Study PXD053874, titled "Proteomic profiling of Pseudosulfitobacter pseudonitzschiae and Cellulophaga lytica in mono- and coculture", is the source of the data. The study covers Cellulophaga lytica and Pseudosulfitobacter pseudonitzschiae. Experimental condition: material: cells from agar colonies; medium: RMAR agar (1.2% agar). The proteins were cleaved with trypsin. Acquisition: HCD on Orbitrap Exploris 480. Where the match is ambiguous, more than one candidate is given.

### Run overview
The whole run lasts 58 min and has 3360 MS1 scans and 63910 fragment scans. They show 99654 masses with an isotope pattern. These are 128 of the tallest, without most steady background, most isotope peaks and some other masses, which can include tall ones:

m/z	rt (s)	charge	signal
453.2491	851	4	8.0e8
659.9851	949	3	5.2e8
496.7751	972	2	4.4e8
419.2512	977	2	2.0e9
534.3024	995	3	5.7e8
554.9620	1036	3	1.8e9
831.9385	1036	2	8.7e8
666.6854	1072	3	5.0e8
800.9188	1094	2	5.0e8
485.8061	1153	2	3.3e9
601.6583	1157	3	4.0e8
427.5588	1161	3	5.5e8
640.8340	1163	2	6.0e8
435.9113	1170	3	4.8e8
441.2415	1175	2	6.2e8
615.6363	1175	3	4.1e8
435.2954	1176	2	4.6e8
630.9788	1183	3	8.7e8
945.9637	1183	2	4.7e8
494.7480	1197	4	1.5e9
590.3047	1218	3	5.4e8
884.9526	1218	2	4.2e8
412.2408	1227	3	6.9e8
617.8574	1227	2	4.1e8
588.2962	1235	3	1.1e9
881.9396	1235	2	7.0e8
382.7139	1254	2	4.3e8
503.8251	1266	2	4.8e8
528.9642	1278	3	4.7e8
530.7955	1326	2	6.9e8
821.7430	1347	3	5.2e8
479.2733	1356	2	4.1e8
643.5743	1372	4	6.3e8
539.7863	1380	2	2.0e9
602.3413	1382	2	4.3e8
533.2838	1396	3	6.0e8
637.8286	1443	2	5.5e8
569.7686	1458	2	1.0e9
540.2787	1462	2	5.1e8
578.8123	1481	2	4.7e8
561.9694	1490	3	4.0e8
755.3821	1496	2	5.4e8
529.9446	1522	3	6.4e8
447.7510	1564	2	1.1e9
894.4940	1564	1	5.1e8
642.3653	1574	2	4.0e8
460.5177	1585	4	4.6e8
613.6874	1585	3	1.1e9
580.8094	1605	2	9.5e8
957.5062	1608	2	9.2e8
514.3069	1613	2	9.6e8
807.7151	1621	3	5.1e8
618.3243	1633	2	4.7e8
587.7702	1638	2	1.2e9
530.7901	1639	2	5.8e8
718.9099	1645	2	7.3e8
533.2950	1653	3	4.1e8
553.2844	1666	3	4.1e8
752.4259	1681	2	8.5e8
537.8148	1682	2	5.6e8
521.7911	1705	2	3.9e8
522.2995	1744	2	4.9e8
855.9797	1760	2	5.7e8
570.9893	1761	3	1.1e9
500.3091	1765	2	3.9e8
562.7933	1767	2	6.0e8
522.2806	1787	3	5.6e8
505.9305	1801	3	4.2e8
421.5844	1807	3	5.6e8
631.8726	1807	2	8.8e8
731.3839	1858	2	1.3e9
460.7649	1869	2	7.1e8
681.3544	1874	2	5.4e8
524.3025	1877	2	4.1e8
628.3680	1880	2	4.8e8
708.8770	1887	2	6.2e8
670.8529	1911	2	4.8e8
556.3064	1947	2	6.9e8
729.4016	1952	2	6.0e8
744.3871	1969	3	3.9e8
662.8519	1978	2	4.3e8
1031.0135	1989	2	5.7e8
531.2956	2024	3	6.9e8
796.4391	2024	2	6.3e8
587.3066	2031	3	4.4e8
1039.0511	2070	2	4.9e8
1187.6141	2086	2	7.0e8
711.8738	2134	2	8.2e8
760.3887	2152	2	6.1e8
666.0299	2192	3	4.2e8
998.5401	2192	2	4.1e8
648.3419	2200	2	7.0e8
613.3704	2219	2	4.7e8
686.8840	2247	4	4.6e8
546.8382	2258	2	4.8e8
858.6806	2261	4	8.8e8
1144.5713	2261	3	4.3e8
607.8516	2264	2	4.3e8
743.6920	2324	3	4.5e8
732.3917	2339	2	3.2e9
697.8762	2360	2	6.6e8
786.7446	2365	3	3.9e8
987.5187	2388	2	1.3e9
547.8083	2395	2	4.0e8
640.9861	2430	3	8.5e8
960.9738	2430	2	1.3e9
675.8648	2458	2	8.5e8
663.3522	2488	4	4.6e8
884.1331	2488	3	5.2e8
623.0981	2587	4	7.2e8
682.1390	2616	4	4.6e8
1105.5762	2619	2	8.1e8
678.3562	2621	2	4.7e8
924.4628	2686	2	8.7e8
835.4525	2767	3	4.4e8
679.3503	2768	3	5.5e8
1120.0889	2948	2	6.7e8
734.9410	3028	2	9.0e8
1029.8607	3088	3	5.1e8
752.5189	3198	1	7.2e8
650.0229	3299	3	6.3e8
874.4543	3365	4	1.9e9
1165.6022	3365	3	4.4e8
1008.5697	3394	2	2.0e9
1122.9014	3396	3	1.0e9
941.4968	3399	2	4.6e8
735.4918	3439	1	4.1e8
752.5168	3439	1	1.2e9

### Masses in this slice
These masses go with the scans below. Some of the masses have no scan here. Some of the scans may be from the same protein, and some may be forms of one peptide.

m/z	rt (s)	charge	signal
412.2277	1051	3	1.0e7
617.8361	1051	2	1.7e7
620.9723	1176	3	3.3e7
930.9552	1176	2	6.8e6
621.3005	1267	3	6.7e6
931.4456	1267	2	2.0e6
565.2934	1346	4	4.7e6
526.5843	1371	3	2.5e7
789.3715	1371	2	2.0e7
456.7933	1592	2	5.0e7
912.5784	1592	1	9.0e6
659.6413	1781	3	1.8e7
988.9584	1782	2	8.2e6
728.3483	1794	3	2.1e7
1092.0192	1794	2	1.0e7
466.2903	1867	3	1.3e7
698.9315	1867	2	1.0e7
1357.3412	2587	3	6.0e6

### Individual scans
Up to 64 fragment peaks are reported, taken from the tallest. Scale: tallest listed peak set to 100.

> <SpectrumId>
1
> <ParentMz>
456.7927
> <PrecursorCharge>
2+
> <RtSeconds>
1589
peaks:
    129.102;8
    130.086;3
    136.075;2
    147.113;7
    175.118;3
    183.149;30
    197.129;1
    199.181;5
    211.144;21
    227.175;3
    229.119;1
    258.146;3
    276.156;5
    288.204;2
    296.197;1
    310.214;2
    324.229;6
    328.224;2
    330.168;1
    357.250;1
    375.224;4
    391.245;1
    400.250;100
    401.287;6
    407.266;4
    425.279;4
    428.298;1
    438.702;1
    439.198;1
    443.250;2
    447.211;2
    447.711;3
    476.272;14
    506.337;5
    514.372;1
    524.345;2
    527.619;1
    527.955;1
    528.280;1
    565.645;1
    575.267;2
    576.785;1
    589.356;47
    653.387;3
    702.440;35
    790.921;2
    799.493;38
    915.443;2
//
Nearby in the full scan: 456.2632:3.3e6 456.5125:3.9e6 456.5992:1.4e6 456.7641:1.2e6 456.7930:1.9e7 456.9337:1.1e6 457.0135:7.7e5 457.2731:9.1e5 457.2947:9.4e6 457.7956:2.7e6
Sequence: IPIITVEK
Estimated confidence: 0.99
Close rivals: none close
Identified fragments: 147.113 y1 | 276.156 y2 | 375.224 y3 | 476.272 y4 | 589.356 y5 | 702.440 y6 | 799.493 y7 | 400.250 y7++ | 211.144 b2 | 324.229 b3 | 129.102 y1-H2O | 130.086 y1-NH3 | 258.146 y2-H2O | 391.245 y7-H2O++ | 183.149 a2 | 199.181 int(II-CO) | 227.175 int(II) | 229.119 int(VE) | 310.214 int(IIT-H2O) | 328.224 int(IIT) | 330.168 int(TVE) | 425.279 int(PIIT) | 443.250 int(ITVE) | 524.345 int(PIITV) | 653.387 int(PIITVE)

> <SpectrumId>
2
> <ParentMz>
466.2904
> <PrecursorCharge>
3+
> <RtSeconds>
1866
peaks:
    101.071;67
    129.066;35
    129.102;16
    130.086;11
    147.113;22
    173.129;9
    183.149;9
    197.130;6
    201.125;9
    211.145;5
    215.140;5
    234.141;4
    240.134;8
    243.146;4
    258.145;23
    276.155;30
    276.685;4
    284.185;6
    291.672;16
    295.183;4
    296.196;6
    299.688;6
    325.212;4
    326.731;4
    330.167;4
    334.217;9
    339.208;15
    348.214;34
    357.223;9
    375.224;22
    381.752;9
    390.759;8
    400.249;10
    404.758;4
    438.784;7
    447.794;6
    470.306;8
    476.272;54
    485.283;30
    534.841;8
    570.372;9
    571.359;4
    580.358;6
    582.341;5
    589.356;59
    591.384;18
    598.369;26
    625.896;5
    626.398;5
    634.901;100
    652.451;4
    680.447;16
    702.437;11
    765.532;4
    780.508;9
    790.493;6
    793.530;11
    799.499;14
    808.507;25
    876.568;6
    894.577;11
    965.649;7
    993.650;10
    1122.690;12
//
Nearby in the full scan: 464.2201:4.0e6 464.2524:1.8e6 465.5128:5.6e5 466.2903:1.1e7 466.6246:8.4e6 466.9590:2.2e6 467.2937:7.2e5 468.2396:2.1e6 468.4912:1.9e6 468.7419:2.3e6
Against scan 1, the neutral mass is about 484.28 Da heavier. Recurring here: that scan's y1, y2, y3, y4, y5, y6, y7 and y7++. Shifted by that mass: scan 1's b3 to 808.507 (b8 here).
Sequence: GASIRIPIITVEK
Estimated confidence: 0.99
Close rivals: none close
Identified fragments: 147.113 y1 | 276.155 y2 | 375.224 y3 | 476.272 y4 | 589.356 y5 | 295.183 y5++ | 702.437 y6 | 799.499 y7 | 400.249 y7++ | 534.841 y9++ | 591.384 y10++ | 634.901 y11++ | 129.066 b2 | 485.283 b5 | 243.146 b5++ | 598.369 b6 | 299.688 b6++ | 348.214 b7++ | 808.507 b8 | 404.758 b8++ | 129.102 y1-H2O | 130.086 y1-NH3 | 258.145 y2-H2O | 894.577 y8-H2O | 625.896 y11-H2O++ | 234.141 b5-H2O++ | 580.358 b6-H2O | 339.208 b7-H2O++ | 790.493 b8-H2O | 101.071 a2 | 570.372 a6 | 780.508 a8 | 173.129 int(SI-CO) | 183.149 int(IP-CO) | 197.130 int(IT-H2O) | 201.125 int(SI) | 211.145 int(IP) | 215.140 int(IT) | 330.167 int(TVE) | 357.223 int(SIR) | 470.306 int(SIRI) | 626.398 y11-H2O++ isotope

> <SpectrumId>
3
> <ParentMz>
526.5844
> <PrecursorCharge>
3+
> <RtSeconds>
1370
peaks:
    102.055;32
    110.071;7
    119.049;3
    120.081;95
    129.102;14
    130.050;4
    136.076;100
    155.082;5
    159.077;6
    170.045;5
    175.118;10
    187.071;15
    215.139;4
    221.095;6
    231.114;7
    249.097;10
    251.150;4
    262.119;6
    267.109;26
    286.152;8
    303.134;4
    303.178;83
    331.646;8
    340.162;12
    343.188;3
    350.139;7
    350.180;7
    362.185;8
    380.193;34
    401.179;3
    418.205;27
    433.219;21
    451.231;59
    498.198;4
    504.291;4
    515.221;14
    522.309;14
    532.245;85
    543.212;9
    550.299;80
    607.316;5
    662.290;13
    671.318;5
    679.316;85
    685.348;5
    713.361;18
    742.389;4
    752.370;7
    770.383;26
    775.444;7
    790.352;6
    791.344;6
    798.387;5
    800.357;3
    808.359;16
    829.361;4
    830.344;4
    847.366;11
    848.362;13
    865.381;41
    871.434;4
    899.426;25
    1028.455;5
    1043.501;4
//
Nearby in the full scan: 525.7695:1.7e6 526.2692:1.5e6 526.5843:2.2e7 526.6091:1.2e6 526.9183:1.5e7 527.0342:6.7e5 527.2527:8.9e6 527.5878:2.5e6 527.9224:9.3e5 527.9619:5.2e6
Sequence: EHIAVYGEFNDQR
Estimated confidence: 0.99
Close rivals: none close
Identified fragments: 175.118 y1 | 303.178 y2 | 418.205 y3 | 532.245 y4 | 679.316 y5 | 340.162 y5++ | 808.359 y6 | 865.381 y7 | 267.109 b2 | 380.193 b3 | 451.231 b4 | 550.299 b5 | 713.361 b6 | 770.383 b7 | 899.426 b8 | 286.152 y2-NH3 | 401.179 y3-NH3 | 515.221 y4-NH3 | 662.290 y5-NH3 | 331.646 y5-NH3++ | 790.352 y6-H2O | 847.366 y7-H2O | 848.362 y7-NH3 | 249.097 b2-H2O | 362.185 b3-H2O | 433.219 b4-H2O | 752.370 b7-H2O | 102.055 a1 | 742.389 a7 | 871.434 a8 | 159.077 int(GE-CO) | 187.071 int(GE) | 251.150 int(HI) | 262.119 int(FN) | 110.071 Imm-H | 120.081 Imm-F | 136.076 Imm-Y

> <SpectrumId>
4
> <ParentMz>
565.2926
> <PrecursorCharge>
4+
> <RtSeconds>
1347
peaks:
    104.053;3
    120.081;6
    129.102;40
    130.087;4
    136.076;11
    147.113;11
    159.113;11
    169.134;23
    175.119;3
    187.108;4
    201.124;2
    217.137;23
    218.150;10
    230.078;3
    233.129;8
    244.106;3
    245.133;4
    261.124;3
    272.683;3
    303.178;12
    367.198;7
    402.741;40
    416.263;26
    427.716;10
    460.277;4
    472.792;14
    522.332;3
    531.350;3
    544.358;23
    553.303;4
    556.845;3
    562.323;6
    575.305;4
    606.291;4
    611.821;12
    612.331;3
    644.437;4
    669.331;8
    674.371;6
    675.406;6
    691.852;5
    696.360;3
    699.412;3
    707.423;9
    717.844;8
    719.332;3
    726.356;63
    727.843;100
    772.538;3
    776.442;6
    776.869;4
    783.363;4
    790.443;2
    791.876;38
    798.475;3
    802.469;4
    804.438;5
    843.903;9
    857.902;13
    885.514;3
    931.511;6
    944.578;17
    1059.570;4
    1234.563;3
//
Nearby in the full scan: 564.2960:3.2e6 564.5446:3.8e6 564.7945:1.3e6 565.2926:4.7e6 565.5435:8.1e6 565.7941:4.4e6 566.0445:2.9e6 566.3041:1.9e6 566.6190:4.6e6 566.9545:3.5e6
Sequence: GWLEDRRPASNGDPYKIAGR
Estimated confidence: 0.90
Close rivals: none close
Identified fragments: 175.119 y1 | 303.178 y3 | 416.263 y4 | 544.358 y5 | 272.683 y5++ | 707.423 y6 | 402.741 y7++ | 553.303 y15+++ | 244.106 b2 | 727.843 b13++ | 857.902 b15++ | 719.332 b13-NH3++ | 136.076 Imm-Y
Probable co-eluting peptide: LMNDYQEKVDLEAK [z=3] - 147.113 y1 | 218.150 y2 | 245.133 b2 | 460.277 y4 | 575.305 y5 | 674.371 y6 | 802.469 y7 | 931.511 y8 | 1059.570 y9

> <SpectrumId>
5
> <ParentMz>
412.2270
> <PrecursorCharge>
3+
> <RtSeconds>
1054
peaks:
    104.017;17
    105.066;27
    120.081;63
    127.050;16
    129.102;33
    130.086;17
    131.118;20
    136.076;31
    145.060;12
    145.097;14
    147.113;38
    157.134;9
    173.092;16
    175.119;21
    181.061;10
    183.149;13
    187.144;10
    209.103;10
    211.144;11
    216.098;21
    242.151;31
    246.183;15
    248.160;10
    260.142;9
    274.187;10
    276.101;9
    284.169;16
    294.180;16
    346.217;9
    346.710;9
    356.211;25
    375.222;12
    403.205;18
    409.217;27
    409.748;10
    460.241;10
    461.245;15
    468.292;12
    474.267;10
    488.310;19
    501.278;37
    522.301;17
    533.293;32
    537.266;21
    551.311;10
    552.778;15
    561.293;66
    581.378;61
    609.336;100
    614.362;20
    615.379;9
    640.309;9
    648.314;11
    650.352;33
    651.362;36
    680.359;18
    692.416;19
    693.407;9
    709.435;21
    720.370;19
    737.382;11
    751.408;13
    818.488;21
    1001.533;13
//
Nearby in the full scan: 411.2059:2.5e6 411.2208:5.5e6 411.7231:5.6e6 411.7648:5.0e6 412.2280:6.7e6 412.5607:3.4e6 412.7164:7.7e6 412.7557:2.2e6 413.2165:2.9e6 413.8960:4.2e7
Sequence: IC[+71.0371]EAFRPVTK
Estimated confidence: 0.90
Close rivals: none close
Identified fragments: 147.113 y1 | 248.160 y2 | 818.488 y7 | 409.748 y7++ | 474.267 y8++ | 561.293 y9++ | 129.102 y1-H2O | 130.086 y1-NH3 | 552.778 y9-NH3++ | 260.142 a2 | 120.081 Imm-F

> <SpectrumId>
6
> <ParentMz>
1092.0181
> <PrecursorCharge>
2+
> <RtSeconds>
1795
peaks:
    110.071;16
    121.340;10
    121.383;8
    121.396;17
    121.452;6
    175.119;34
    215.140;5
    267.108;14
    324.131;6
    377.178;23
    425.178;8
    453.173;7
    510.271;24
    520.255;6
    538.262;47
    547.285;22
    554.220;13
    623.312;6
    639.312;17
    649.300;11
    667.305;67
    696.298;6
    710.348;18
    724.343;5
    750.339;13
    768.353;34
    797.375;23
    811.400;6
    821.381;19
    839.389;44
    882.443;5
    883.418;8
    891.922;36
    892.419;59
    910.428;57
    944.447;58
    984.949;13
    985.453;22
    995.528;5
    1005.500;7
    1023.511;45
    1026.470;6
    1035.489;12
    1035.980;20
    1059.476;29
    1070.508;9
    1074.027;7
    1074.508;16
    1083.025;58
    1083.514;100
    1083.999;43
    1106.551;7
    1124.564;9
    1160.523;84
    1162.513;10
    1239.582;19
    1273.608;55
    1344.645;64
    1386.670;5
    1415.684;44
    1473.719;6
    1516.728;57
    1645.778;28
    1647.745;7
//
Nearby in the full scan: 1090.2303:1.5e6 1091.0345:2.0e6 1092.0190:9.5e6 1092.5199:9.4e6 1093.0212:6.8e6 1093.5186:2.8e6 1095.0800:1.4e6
Sequence: LTGEHETAAITDFSYGISDR
Estimated confidence: 0.99
Close rivals: none close
Identified fragments: 175.119 y1 | 377.178 y3 | 547.285 y5 | 710.348 y6 | 797.375 y7 | 944.447 y8 | 1059.476 y9 | 1160.523 y10 | 1273.608 y11 | 1344.645 y12 | 1415.684 y13 | 1516.728 y14 | 1645.778 y15 | 891.922 y16++ | 984.949 y18++ | 215.140 b2 | 538.262 b5 | 667.305 b6 | 768.353 b7 | 839.389 b8 | 910.428 b9 | 1023.511 b10 | 1124.564 b11 | 1239.582 b12 | 1026.470 y19-H2O++ | 520.255 b5-H2O | 649.300 b6-H2O | 750.339 b7-H2O | 821.381 b8-H2O | 892.419 b9-H2O | 1005.500 b10-H2O | 1106.551 b11-H2O | 510.271 a5 | 639.312 a6 | 811.400 a8 | 1083.514 precursor-NH3++ | 267.108 int(EH) | 324.131 int(GEH) | 425.178 int(TGEH) | 453.173 int(GEHE) | 110.071 Imm-H | 985.453 y18++ isotope

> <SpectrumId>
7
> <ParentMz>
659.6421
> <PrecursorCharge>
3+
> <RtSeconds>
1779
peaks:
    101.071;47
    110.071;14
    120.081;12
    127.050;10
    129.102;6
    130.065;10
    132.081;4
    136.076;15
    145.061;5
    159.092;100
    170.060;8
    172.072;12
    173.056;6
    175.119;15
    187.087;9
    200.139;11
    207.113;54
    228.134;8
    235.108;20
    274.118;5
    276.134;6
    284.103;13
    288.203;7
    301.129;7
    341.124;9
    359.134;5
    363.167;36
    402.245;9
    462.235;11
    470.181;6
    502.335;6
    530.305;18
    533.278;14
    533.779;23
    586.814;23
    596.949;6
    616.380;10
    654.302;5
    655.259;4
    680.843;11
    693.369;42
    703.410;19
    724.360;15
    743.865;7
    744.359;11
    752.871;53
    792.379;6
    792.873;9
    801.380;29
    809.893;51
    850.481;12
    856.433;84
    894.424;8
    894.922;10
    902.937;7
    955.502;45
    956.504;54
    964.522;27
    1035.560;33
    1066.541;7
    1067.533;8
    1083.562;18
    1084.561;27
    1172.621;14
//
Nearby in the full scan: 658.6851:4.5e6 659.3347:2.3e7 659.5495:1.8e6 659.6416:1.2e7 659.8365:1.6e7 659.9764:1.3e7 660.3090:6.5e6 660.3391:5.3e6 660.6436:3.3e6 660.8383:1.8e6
Sequence: GDWNGSGMHANFSNTILR
Estimated confidence: 0.99
Close rivals: none close
Identified fragments: 175.119 y1 | 288.203 y2 | 502.335 y4 | 616.380 y5 | 703.410 y6 | 850.481 y7 | 964.522 y8 | 1035.560 y9 | 1172.621 y10 | 586.814 y10++ | 680.843 y12++ | 724.360 y13++ | 752.871 y14++ | 809.893 y15++ | 902.937 y16++ | 173.056 b2 | 359.134 b3 | 743.865 y14-H2O++ | 744.359 y14-NH3++ | 801.380 y15-NH3++ | 894.424 y16-NH3++ | 341.124 b3-H2O | 145.061 a2 | 172.072 int(NG) | 207.113 int(FS-CO) | 235.108 int(FS) | 301.129 int(WN) | 110.071 Imm-H | 120.081 Imm-F | 159.092 Imm-W | 894.922 y16-NH3++ isotope

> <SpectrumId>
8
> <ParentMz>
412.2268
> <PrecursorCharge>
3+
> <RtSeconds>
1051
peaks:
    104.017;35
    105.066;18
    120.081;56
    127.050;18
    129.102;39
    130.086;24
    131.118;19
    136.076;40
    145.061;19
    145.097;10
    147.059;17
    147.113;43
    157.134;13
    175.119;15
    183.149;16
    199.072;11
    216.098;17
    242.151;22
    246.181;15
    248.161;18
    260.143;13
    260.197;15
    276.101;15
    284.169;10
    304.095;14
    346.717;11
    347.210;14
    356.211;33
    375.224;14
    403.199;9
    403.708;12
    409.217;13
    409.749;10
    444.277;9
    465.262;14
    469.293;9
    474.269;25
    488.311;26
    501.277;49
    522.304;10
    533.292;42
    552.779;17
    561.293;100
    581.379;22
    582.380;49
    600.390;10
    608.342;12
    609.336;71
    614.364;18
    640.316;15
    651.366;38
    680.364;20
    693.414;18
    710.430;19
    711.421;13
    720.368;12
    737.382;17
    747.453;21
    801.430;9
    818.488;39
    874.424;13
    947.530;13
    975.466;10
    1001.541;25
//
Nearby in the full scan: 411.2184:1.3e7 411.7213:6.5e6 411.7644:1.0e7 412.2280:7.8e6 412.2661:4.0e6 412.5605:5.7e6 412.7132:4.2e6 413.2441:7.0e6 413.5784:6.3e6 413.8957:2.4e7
Same precursor as scan 5 and at about the same time. Shared peaks include that scan's y1, y2, y7, y7++, y8++ and y9++.
Sequence: IC[+71.0371]EAFRPVTK
Estimated confidence: 0.90
Close rivals: none close
Identified fragments: 147.113 y1 | 248.161 y2 | 444.277 y4 | 747.453 y6 | 818.488 y7 | 409.749 y7++ | 947.530 y8 | 474.269 y8++ | 561.293 y9++ | 129.102 y1-H2O | 130.086 y1-NH3 | 465.262 y8-H2O++ | 552.779 y9-NH3++ | 260.143 a2 | 120.081 Imm-F

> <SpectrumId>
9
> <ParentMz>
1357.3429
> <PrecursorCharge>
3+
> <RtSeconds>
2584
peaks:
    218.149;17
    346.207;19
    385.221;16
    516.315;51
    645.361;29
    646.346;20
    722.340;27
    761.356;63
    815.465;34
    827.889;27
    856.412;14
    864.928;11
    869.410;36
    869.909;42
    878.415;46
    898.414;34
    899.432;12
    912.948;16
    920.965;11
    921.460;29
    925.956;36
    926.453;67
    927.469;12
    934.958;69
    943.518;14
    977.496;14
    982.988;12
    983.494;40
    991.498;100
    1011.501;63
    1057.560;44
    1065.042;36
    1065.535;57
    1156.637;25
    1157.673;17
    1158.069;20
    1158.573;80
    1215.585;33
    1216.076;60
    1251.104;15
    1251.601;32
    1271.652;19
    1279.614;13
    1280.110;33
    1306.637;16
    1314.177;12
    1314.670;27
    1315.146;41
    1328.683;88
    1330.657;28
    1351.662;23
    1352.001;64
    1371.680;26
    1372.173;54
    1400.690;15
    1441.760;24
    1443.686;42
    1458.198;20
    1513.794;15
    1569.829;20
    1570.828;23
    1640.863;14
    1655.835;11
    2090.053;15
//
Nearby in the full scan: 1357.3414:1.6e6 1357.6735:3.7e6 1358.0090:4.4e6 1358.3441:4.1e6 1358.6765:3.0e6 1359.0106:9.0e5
Sequence: no reliable match

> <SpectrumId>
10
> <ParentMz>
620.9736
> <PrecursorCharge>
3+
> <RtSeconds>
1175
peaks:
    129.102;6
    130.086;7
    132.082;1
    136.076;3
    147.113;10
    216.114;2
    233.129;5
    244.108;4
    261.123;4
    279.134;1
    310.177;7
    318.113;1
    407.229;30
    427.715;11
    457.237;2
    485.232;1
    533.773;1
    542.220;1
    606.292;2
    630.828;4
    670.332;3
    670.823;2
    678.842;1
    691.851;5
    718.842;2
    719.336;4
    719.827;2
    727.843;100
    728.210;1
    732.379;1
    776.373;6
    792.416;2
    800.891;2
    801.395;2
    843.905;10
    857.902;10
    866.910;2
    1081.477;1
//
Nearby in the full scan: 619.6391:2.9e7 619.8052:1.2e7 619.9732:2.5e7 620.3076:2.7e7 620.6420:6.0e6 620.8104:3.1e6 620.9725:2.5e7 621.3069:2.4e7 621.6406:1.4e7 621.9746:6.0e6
Relative to scan 4, this peptide measures about 397.24 Da lighter. Shared peaks include scan 4's b2, b13++ and b15++. Moved by the same mass: that scan's y5 to 147.113 (y1 here), y6 to 310.177 (y2 here).
Sequence: GWLEDRRPASNGDPYK
Estimated confidence: 0.90
Close rivals: none close
Identified fragments: 147.113 y1 | 310.177 y2 | 407.229 y3 | 630.828 y11++ | 244.108 b2 | 457.237 b7++ | 670.332 b12++ | 727.843 b13++ | 776.373 b14++ | 857.902 b15++ | 129.102 y1-H2O | 130.086 y1-NH3 | 800.891 y14-NH3++ | 718.842 b13-H2O++ | 719.336 b13-NH3++ | 216.114 a2 | 233.129 int(PY-CO) | 261.123 int(PY) | 542.220 int(PASNGD) | 136.076 Imm-Y | 801.395 y14-NH3++ isotope

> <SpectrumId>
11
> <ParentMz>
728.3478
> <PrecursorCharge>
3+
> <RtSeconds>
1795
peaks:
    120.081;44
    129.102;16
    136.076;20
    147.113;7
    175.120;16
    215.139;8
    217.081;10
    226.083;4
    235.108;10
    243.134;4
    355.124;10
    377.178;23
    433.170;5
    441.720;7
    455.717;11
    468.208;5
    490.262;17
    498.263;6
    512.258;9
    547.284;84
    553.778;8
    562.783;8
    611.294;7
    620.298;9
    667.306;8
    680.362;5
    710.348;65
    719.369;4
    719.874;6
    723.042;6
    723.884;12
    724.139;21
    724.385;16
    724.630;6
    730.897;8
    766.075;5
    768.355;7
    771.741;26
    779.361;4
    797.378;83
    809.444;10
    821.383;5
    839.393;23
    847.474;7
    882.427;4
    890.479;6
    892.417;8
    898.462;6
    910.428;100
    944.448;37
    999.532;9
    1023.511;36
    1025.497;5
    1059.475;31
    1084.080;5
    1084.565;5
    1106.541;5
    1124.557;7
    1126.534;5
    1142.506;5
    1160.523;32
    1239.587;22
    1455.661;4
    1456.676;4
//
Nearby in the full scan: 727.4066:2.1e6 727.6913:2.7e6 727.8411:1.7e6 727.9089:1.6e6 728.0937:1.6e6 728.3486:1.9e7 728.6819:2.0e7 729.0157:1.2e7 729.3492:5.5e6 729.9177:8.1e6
Same neutral mass as scan 6, in a different charge state and at about the same time. Recurring here: scan 6's y1, y3, y5, y6, y7, y8, y9 and y10.
Sequence: LTGEHETAAITDFSYGISDR
Estimated confidence: 0.99
Close rivals: none close
Identified fragments: 175.120 y1 | 377.178 y3 | 490.262 y4 | 547.284 y5 | 710.348 y6 | 797.378 y7 | 944.448 y8 | 1059.475 y9 | 1160.523 y10 | 215.139 b2 | 667.306 b6 | 768.355 b7 | 839.393 b8 | 910.428 b9 | 455.717 b9++ | 1023.511 b10 | 512.258 b10++ | 1124.557 b11 | 562.783 b11++ | 1239.587 b12 | 620.298 b12++ | 779.361 y7-H2O | 1142.506 y10-H2O | 821.383 b8-H2O | 892.417 b9-H2O | 1106.541 b11-H2O | 553.778 b11-H2O++ | 611.294 b12-H2O++ | 882.427 a9 | 217.081 int(TD) | 235.108 int(FS) | 120.081 Imm-F | 136.076 Imm-Y

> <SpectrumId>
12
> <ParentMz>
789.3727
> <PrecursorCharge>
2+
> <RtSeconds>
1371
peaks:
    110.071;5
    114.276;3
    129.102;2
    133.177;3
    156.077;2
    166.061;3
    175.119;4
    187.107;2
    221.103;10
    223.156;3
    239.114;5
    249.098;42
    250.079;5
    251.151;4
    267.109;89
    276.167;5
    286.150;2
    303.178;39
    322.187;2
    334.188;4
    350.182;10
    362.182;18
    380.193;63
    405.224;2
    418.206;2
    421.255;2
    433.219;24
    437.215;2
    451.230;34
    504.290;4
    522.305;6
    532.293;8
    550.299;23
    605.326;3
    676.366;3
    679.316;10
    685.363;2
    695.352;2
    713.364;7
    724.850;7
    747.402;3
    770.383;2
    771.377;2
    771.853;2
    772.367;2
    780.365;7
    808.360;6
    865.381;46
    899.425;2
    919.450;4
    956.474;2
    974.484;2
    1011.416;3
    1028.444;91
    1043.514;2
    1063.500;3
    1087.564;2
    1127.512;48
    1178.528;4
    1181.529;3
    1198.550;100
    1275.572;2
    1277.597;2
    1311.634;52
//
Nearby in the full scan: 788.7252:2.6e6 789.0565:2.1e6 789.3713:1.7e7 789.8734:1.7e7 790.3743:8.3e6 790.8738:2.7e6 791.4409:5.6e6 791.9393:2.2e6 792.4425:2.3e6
Same neutral mass as scan 3, at another charge and at about the same time. Shared peaks include scan 3's b7, b8, y1, y2, y3, y5, y6 and y7.
Sequence: EHIAVYGEFNDQR
Estimated confidence: 0.99
Close rivals: none close
Identified fragments: 175.119 y1 | 303.178 y2 | 418.206 y3 | 679.316 y5 | 808.360 y6 | 865.381 y7 | 1028.444 y8 | 1127.512 y9 | 1198.550 y10 | 1311.634 y11 | 724.850 y12++ | 267.109 b2 | 380.193 b3 | 451.230 b4 | 550.299 b5 | 713.364 b6 | 770.383 b7 | 899.425 b8 | 1275.572 b11 | 286.150 y2-NH3 | 1011.416 y8-NH3 | 1181.529 y10-NH3 | 249.098 b2-H2O | 362.182 b3-H2O | 433.219 b4-H2O | 532.293 b5-H2O | 695.352 b6-H2O | 239.114 a2 | 522.305 a5 | 685.363 a6 | 780.365 precursor-H2O++ | 223.156 int(HI-CO) | 251.151 int(HI) | 322.187 int(HIA) | 421.255 int(HIAV) | 110.071 Imm-H

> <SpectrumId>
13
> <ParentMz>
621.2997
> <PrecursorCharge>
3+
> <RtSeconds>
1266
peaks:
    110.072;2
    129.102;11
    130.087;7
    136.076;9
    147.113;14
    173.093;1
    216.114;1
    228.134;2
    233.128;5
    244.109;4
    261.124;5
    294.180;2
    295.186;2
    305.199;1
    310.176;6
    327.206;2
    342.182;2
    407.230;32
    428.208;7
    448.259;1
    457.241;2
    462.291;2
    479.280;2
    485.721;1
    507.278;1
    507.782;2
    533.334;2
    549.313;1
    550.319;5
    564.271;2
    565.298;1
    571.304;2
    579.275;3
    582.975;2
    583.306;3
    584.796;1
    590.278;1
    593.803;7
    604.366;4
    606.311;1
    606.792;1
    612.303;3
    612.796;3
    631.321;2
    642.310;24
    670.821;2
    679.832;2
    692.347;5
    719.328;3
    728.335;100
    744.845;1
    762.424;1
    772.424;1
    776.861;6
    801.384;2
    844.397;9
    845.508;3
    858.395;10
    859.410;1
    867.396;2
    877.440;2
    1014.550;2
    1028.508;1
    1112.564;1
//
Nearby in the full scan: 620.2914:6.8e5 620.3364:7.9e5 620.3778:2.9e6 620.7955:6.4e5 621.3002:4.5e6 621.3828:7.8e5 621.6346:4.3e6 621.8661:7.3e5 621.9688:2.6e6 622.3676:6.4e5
Against scan 10, the neutral mass is about 0.98 Da heavier. Recurring here: scan 10's b2, b7++, y1, y2 and y3. Moved by the same mass, divided by the ion's charge: that scan's b12++ to 670.821, b13++ to 728.335, b14++ to 776.861, b15++ to 858.395, y11++ to 631.321.
Sequence: GWLEDRRPASN[Deamidated]GDPYK
Estimated confidence: 0.99
Close rivals: none close
Identified fragments: 147.113 y1 | 310.176 y2 | 407.230 y3 | 579.275 y5 | 631.321 y11++ | 244.109 b2 | 457.241 b7++ | 584.796 b10++ | 642.310 b11++ | 670.821 b12++ | 728.335 b13++ | 776.861 b14++ | 858.395 b15++ | 129.102 y1-H2O | 130.087 y1-NH3 | 679.832 y12-H2O++ | 744.845 y13-NH3++ | 801.384 y14-NH3++ | 719.328 b13-H2O++ | 216.114 a2 | 233.128 int(PY-CO) | 261.124 int(PY) | 136.076 Imm-Y

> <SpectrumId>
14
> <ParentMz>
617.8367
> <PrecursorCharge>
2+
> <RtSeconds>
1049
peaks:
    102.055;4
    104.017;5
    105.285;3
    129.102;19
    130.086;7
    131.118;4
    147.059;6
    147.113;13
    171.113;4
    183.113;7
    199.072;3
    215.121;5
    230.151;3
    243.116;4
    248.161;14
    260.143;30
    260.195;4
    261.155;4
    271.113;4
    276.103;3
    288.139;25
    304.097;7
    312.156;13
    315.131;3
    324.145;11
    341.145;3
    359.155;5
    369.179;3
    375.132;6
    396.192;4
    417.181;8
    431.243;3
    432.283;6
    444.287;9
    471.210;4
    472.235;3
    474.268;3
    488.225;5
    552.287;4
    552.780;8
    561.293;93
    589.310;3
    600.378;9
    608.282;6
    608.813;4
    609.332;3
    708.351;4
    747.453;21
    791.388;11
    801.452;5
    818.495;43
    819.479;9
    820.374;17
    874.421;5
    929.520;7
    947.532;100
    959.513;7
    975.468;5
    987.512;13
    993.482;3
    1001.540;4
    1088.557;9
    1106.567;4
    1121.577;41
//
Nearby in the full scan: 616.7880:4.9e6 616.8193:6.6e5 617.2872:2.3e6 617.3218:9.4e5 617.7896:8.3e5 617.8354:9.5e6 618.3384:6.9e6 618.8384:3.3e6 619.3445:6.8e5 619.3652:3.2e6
The same neutral mass as scan 8, in a different charge state and at about the same time. Shared peaks include that scan's y1, y2, y4, y6, y7, y8, y8++ and y9++.
Sequence: IC[+71.0371]EAFRPVTK
Estimated confidence: 0.90
Close rivals: none close
Identified fragments: 147.113 y1 | 248.161 y2 | 444.287 y4 | 600.378 y5 | 747.453 y6 | 818.495 y7 | 947.532 y8 | 474.268 y8++ | 1121.577 y9 | 561.293 y9++ | 288.139 b2 | 417.181 b3 | 791.388 b6 | 987.512 b8 | 1088.557 b9 | 129.102 y1-H2O | 130.086 y1-NH3 | 230.151 y2-H2O | 929.520 y8-H2O | 552.287 y9-H2O++ | 552.780 y9-NH3++ | 260.143 a2 | 959.513 a8 | 276.103 int(C[+71.0371]E-CO) | 304.097 int(C[+71.0371]E) | 375.132 int(C[+71.0371]EA) | 102.055 Imm-E

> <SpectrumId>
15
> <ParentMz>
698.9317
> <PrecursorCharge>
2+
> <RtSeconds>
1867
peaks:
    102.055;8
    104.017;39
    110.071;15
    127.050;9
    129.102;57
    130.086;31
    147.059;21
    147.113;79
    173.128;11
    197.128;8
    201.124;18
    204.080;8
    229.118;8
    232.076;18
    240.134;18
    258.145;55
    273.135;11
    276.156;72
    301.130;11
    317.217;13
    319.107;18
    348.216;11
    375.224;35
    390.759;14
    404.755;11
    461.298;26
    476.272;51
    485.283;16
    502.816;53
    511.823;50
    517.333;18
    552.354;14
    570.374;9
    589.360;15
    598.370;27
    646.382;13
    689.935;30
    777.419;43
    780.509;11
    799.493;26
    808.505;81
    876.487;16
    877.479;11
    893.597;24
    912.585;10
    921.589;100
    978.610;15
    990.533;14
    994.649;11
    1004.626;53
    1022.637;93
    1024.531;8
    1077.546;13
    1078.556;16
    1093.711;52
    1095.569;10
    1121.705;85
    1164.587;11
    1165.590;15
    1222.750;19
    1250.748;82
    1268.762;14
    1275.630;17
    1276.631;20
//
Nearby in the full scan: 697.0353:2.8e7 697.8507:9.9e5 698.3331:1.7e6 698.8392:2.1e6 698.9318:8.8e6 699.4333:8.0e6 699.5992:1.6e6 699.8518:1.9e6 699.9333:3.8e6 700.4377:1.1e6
Same neutral mass as scan 2, in a different charge state and at about the same time. The peaks in common include scan 2's b8, b8++, y1, y2, y3, y4, y5 and y7.
Sequence: GASIRIPIITVEK
Estimated confidence: 0.99
Close rivals: none close
Identified fragments: 147.113 y1 | 276.156 y2 | 375.224 y3 | 476.272 y4 | 589.360 y5 | 799.493 y7 | 912.585 y8 | 485.283 b5 | 598.370 b6 | 348.216 b7++ | 808.505 b8 | 404.755 b8++ | 921.589 b9 | 461.298 b9++ | 1022.637 b10 | 511.823 b10++ | 1121.705 b11 | 1250.748 b12 | 129.102 y1-H2O | 130.086 y1-NH3 | 258.145 y2-H2O | 1004.626 b10-H2O | 502.816 b10-H2O++ | 552.354 b11-H2O++ | 570.374 a6 | 780.509 a8 | 893.597 a9 | 1093.711 a11 | 1222.750 a12 | 173.128 int(SI-CO) | 201.124 int(SI) | 229.118 int(VE) | 102.055 Imm-E

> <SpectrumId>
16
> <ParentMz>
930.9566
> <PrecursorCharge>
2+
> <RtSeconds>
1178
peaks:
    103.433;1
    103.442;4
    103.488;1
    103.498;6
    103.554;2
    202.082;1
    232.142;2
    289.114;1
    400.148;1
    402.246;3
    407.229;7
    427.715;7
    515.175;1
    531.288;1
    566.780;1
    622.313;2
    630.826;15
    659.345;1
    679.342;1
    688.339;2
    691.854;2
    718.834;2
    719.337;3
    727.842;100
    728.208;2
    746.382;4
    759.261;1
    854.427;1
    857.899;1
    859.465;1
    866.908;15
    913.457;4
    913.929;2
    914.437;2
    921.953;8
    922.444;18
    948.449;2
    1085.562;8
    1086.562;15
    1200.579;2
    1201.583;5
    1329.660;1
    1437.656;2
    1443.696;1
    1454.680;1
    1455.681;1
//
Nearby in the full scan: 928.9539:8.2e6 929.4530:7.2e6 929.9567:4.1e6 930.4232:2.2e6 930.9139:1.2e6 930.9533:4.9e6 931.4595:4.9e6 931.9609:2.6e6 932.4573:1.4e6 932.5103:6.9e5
The same neutral mass as scan 10, in a different charge state and at about the same time. Shared peaks include scan 10's b13++, b15++, y3 and y11++.
Sequence: GWLEDRRPASNGDPYK
Estimated confidence: 0.90
Close rivals: none close
Identified fragments: 407.229 y3 | 948.449 y9 | 630.826 y11++ | 688.339 y12++ | 913.457 b7 | 1454.680 b13 | 727.842 b13++ | 857.899 b15++ | 622.313 y11-NH3++ | 1437.656 b13-NH3 | 718.834 b13-H2O++ | 921.953 precursor-H2O++ | 922.444 precursor-NH3++ | 719.337 b13-H2O++ isotope | 1455.681 b13 isotope
Probable co-eluting peptide: SNSENQDPELSQEGLGR [z=2] - 202.082 b2 | 232.142 y2 | 289.114 b3 | 402.246 y4 | 531.288 y5 | 659.345 y6 | 746.382 y7 | 859.465 y8 | 1085.562 y10 | 1200.579 y11

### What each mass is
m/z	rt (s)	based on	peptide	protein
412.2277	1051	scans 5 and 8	IC[+71.0371]EAFRPVTK	Glutamine synthetase (F0RH09)
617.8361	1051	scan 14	IC[+71.0371]EAFRPVTK	Glutamine synthetase (F0RH09)
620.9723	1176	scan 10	GWLEDRRPASNGDPYK	Glutamine synthetase (F0RH09)
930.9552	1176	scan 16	GWLEDRRPASNGDPYK	Glutamine synthetase (F0RH09)
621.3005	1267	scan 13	GWLEDRRPASN[Deamidated]GDPYK	Glutamine synthetase (F0RH09)
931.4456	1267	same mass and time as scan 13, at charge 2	GWLEDRRPASN[Deamidated]GDPYK	Glutamine synthetase (F0RH09)
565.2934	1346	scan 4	GWLEDRRPASNGDPYKIAGR	Glutamine synthetase (F0RH09)
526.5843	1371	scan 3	EHIAVYGEFNDQR	Glutamine synthetase (F0RH09)
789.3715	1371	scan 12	EHIAVYGEFNDQR	Glutamine synthetase (F0RH09)
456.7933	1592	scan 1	IPIITVEK	Glutamine synthetase (F0RH09)
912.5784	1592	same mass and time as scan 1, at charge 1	IPIITVEK	Glutamine synthetase (F0RH09)
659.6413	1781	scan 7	GDWNGSGMHANFSNTILR	Glutamine synthetase (F0RH09)
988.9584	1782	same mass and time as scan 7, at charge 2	GDWNGSGMHANFSNTILR	Glutamine synthetase (F0RH09)
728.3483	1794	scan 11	LTGEHETAAITDFSYGISDR	Glutamine synthetase (F0RH09)
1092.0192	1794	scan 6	LTGEHETAAITDFSYGISDR	Glutamine synthetase (F0RH09)
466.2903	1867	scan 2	GASIRIPIITVEK	Glutamine synthetase (F0RH09)
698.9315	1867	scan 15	GASIRIPIITVEK	Glutamine synthetase (F0RH09)
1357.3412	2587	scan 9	unassigned	-

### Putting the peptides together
- Scans 1, 2, 3, 4, 5, 6, 7, 8, 10, 11, 12, 13, 14, 15 and 16: 8 peptides of Glutamine synthetase (Celly_2396, F0RH09). These scans cover residues 220-237, 248-303 and 307-326 of its 336 residues.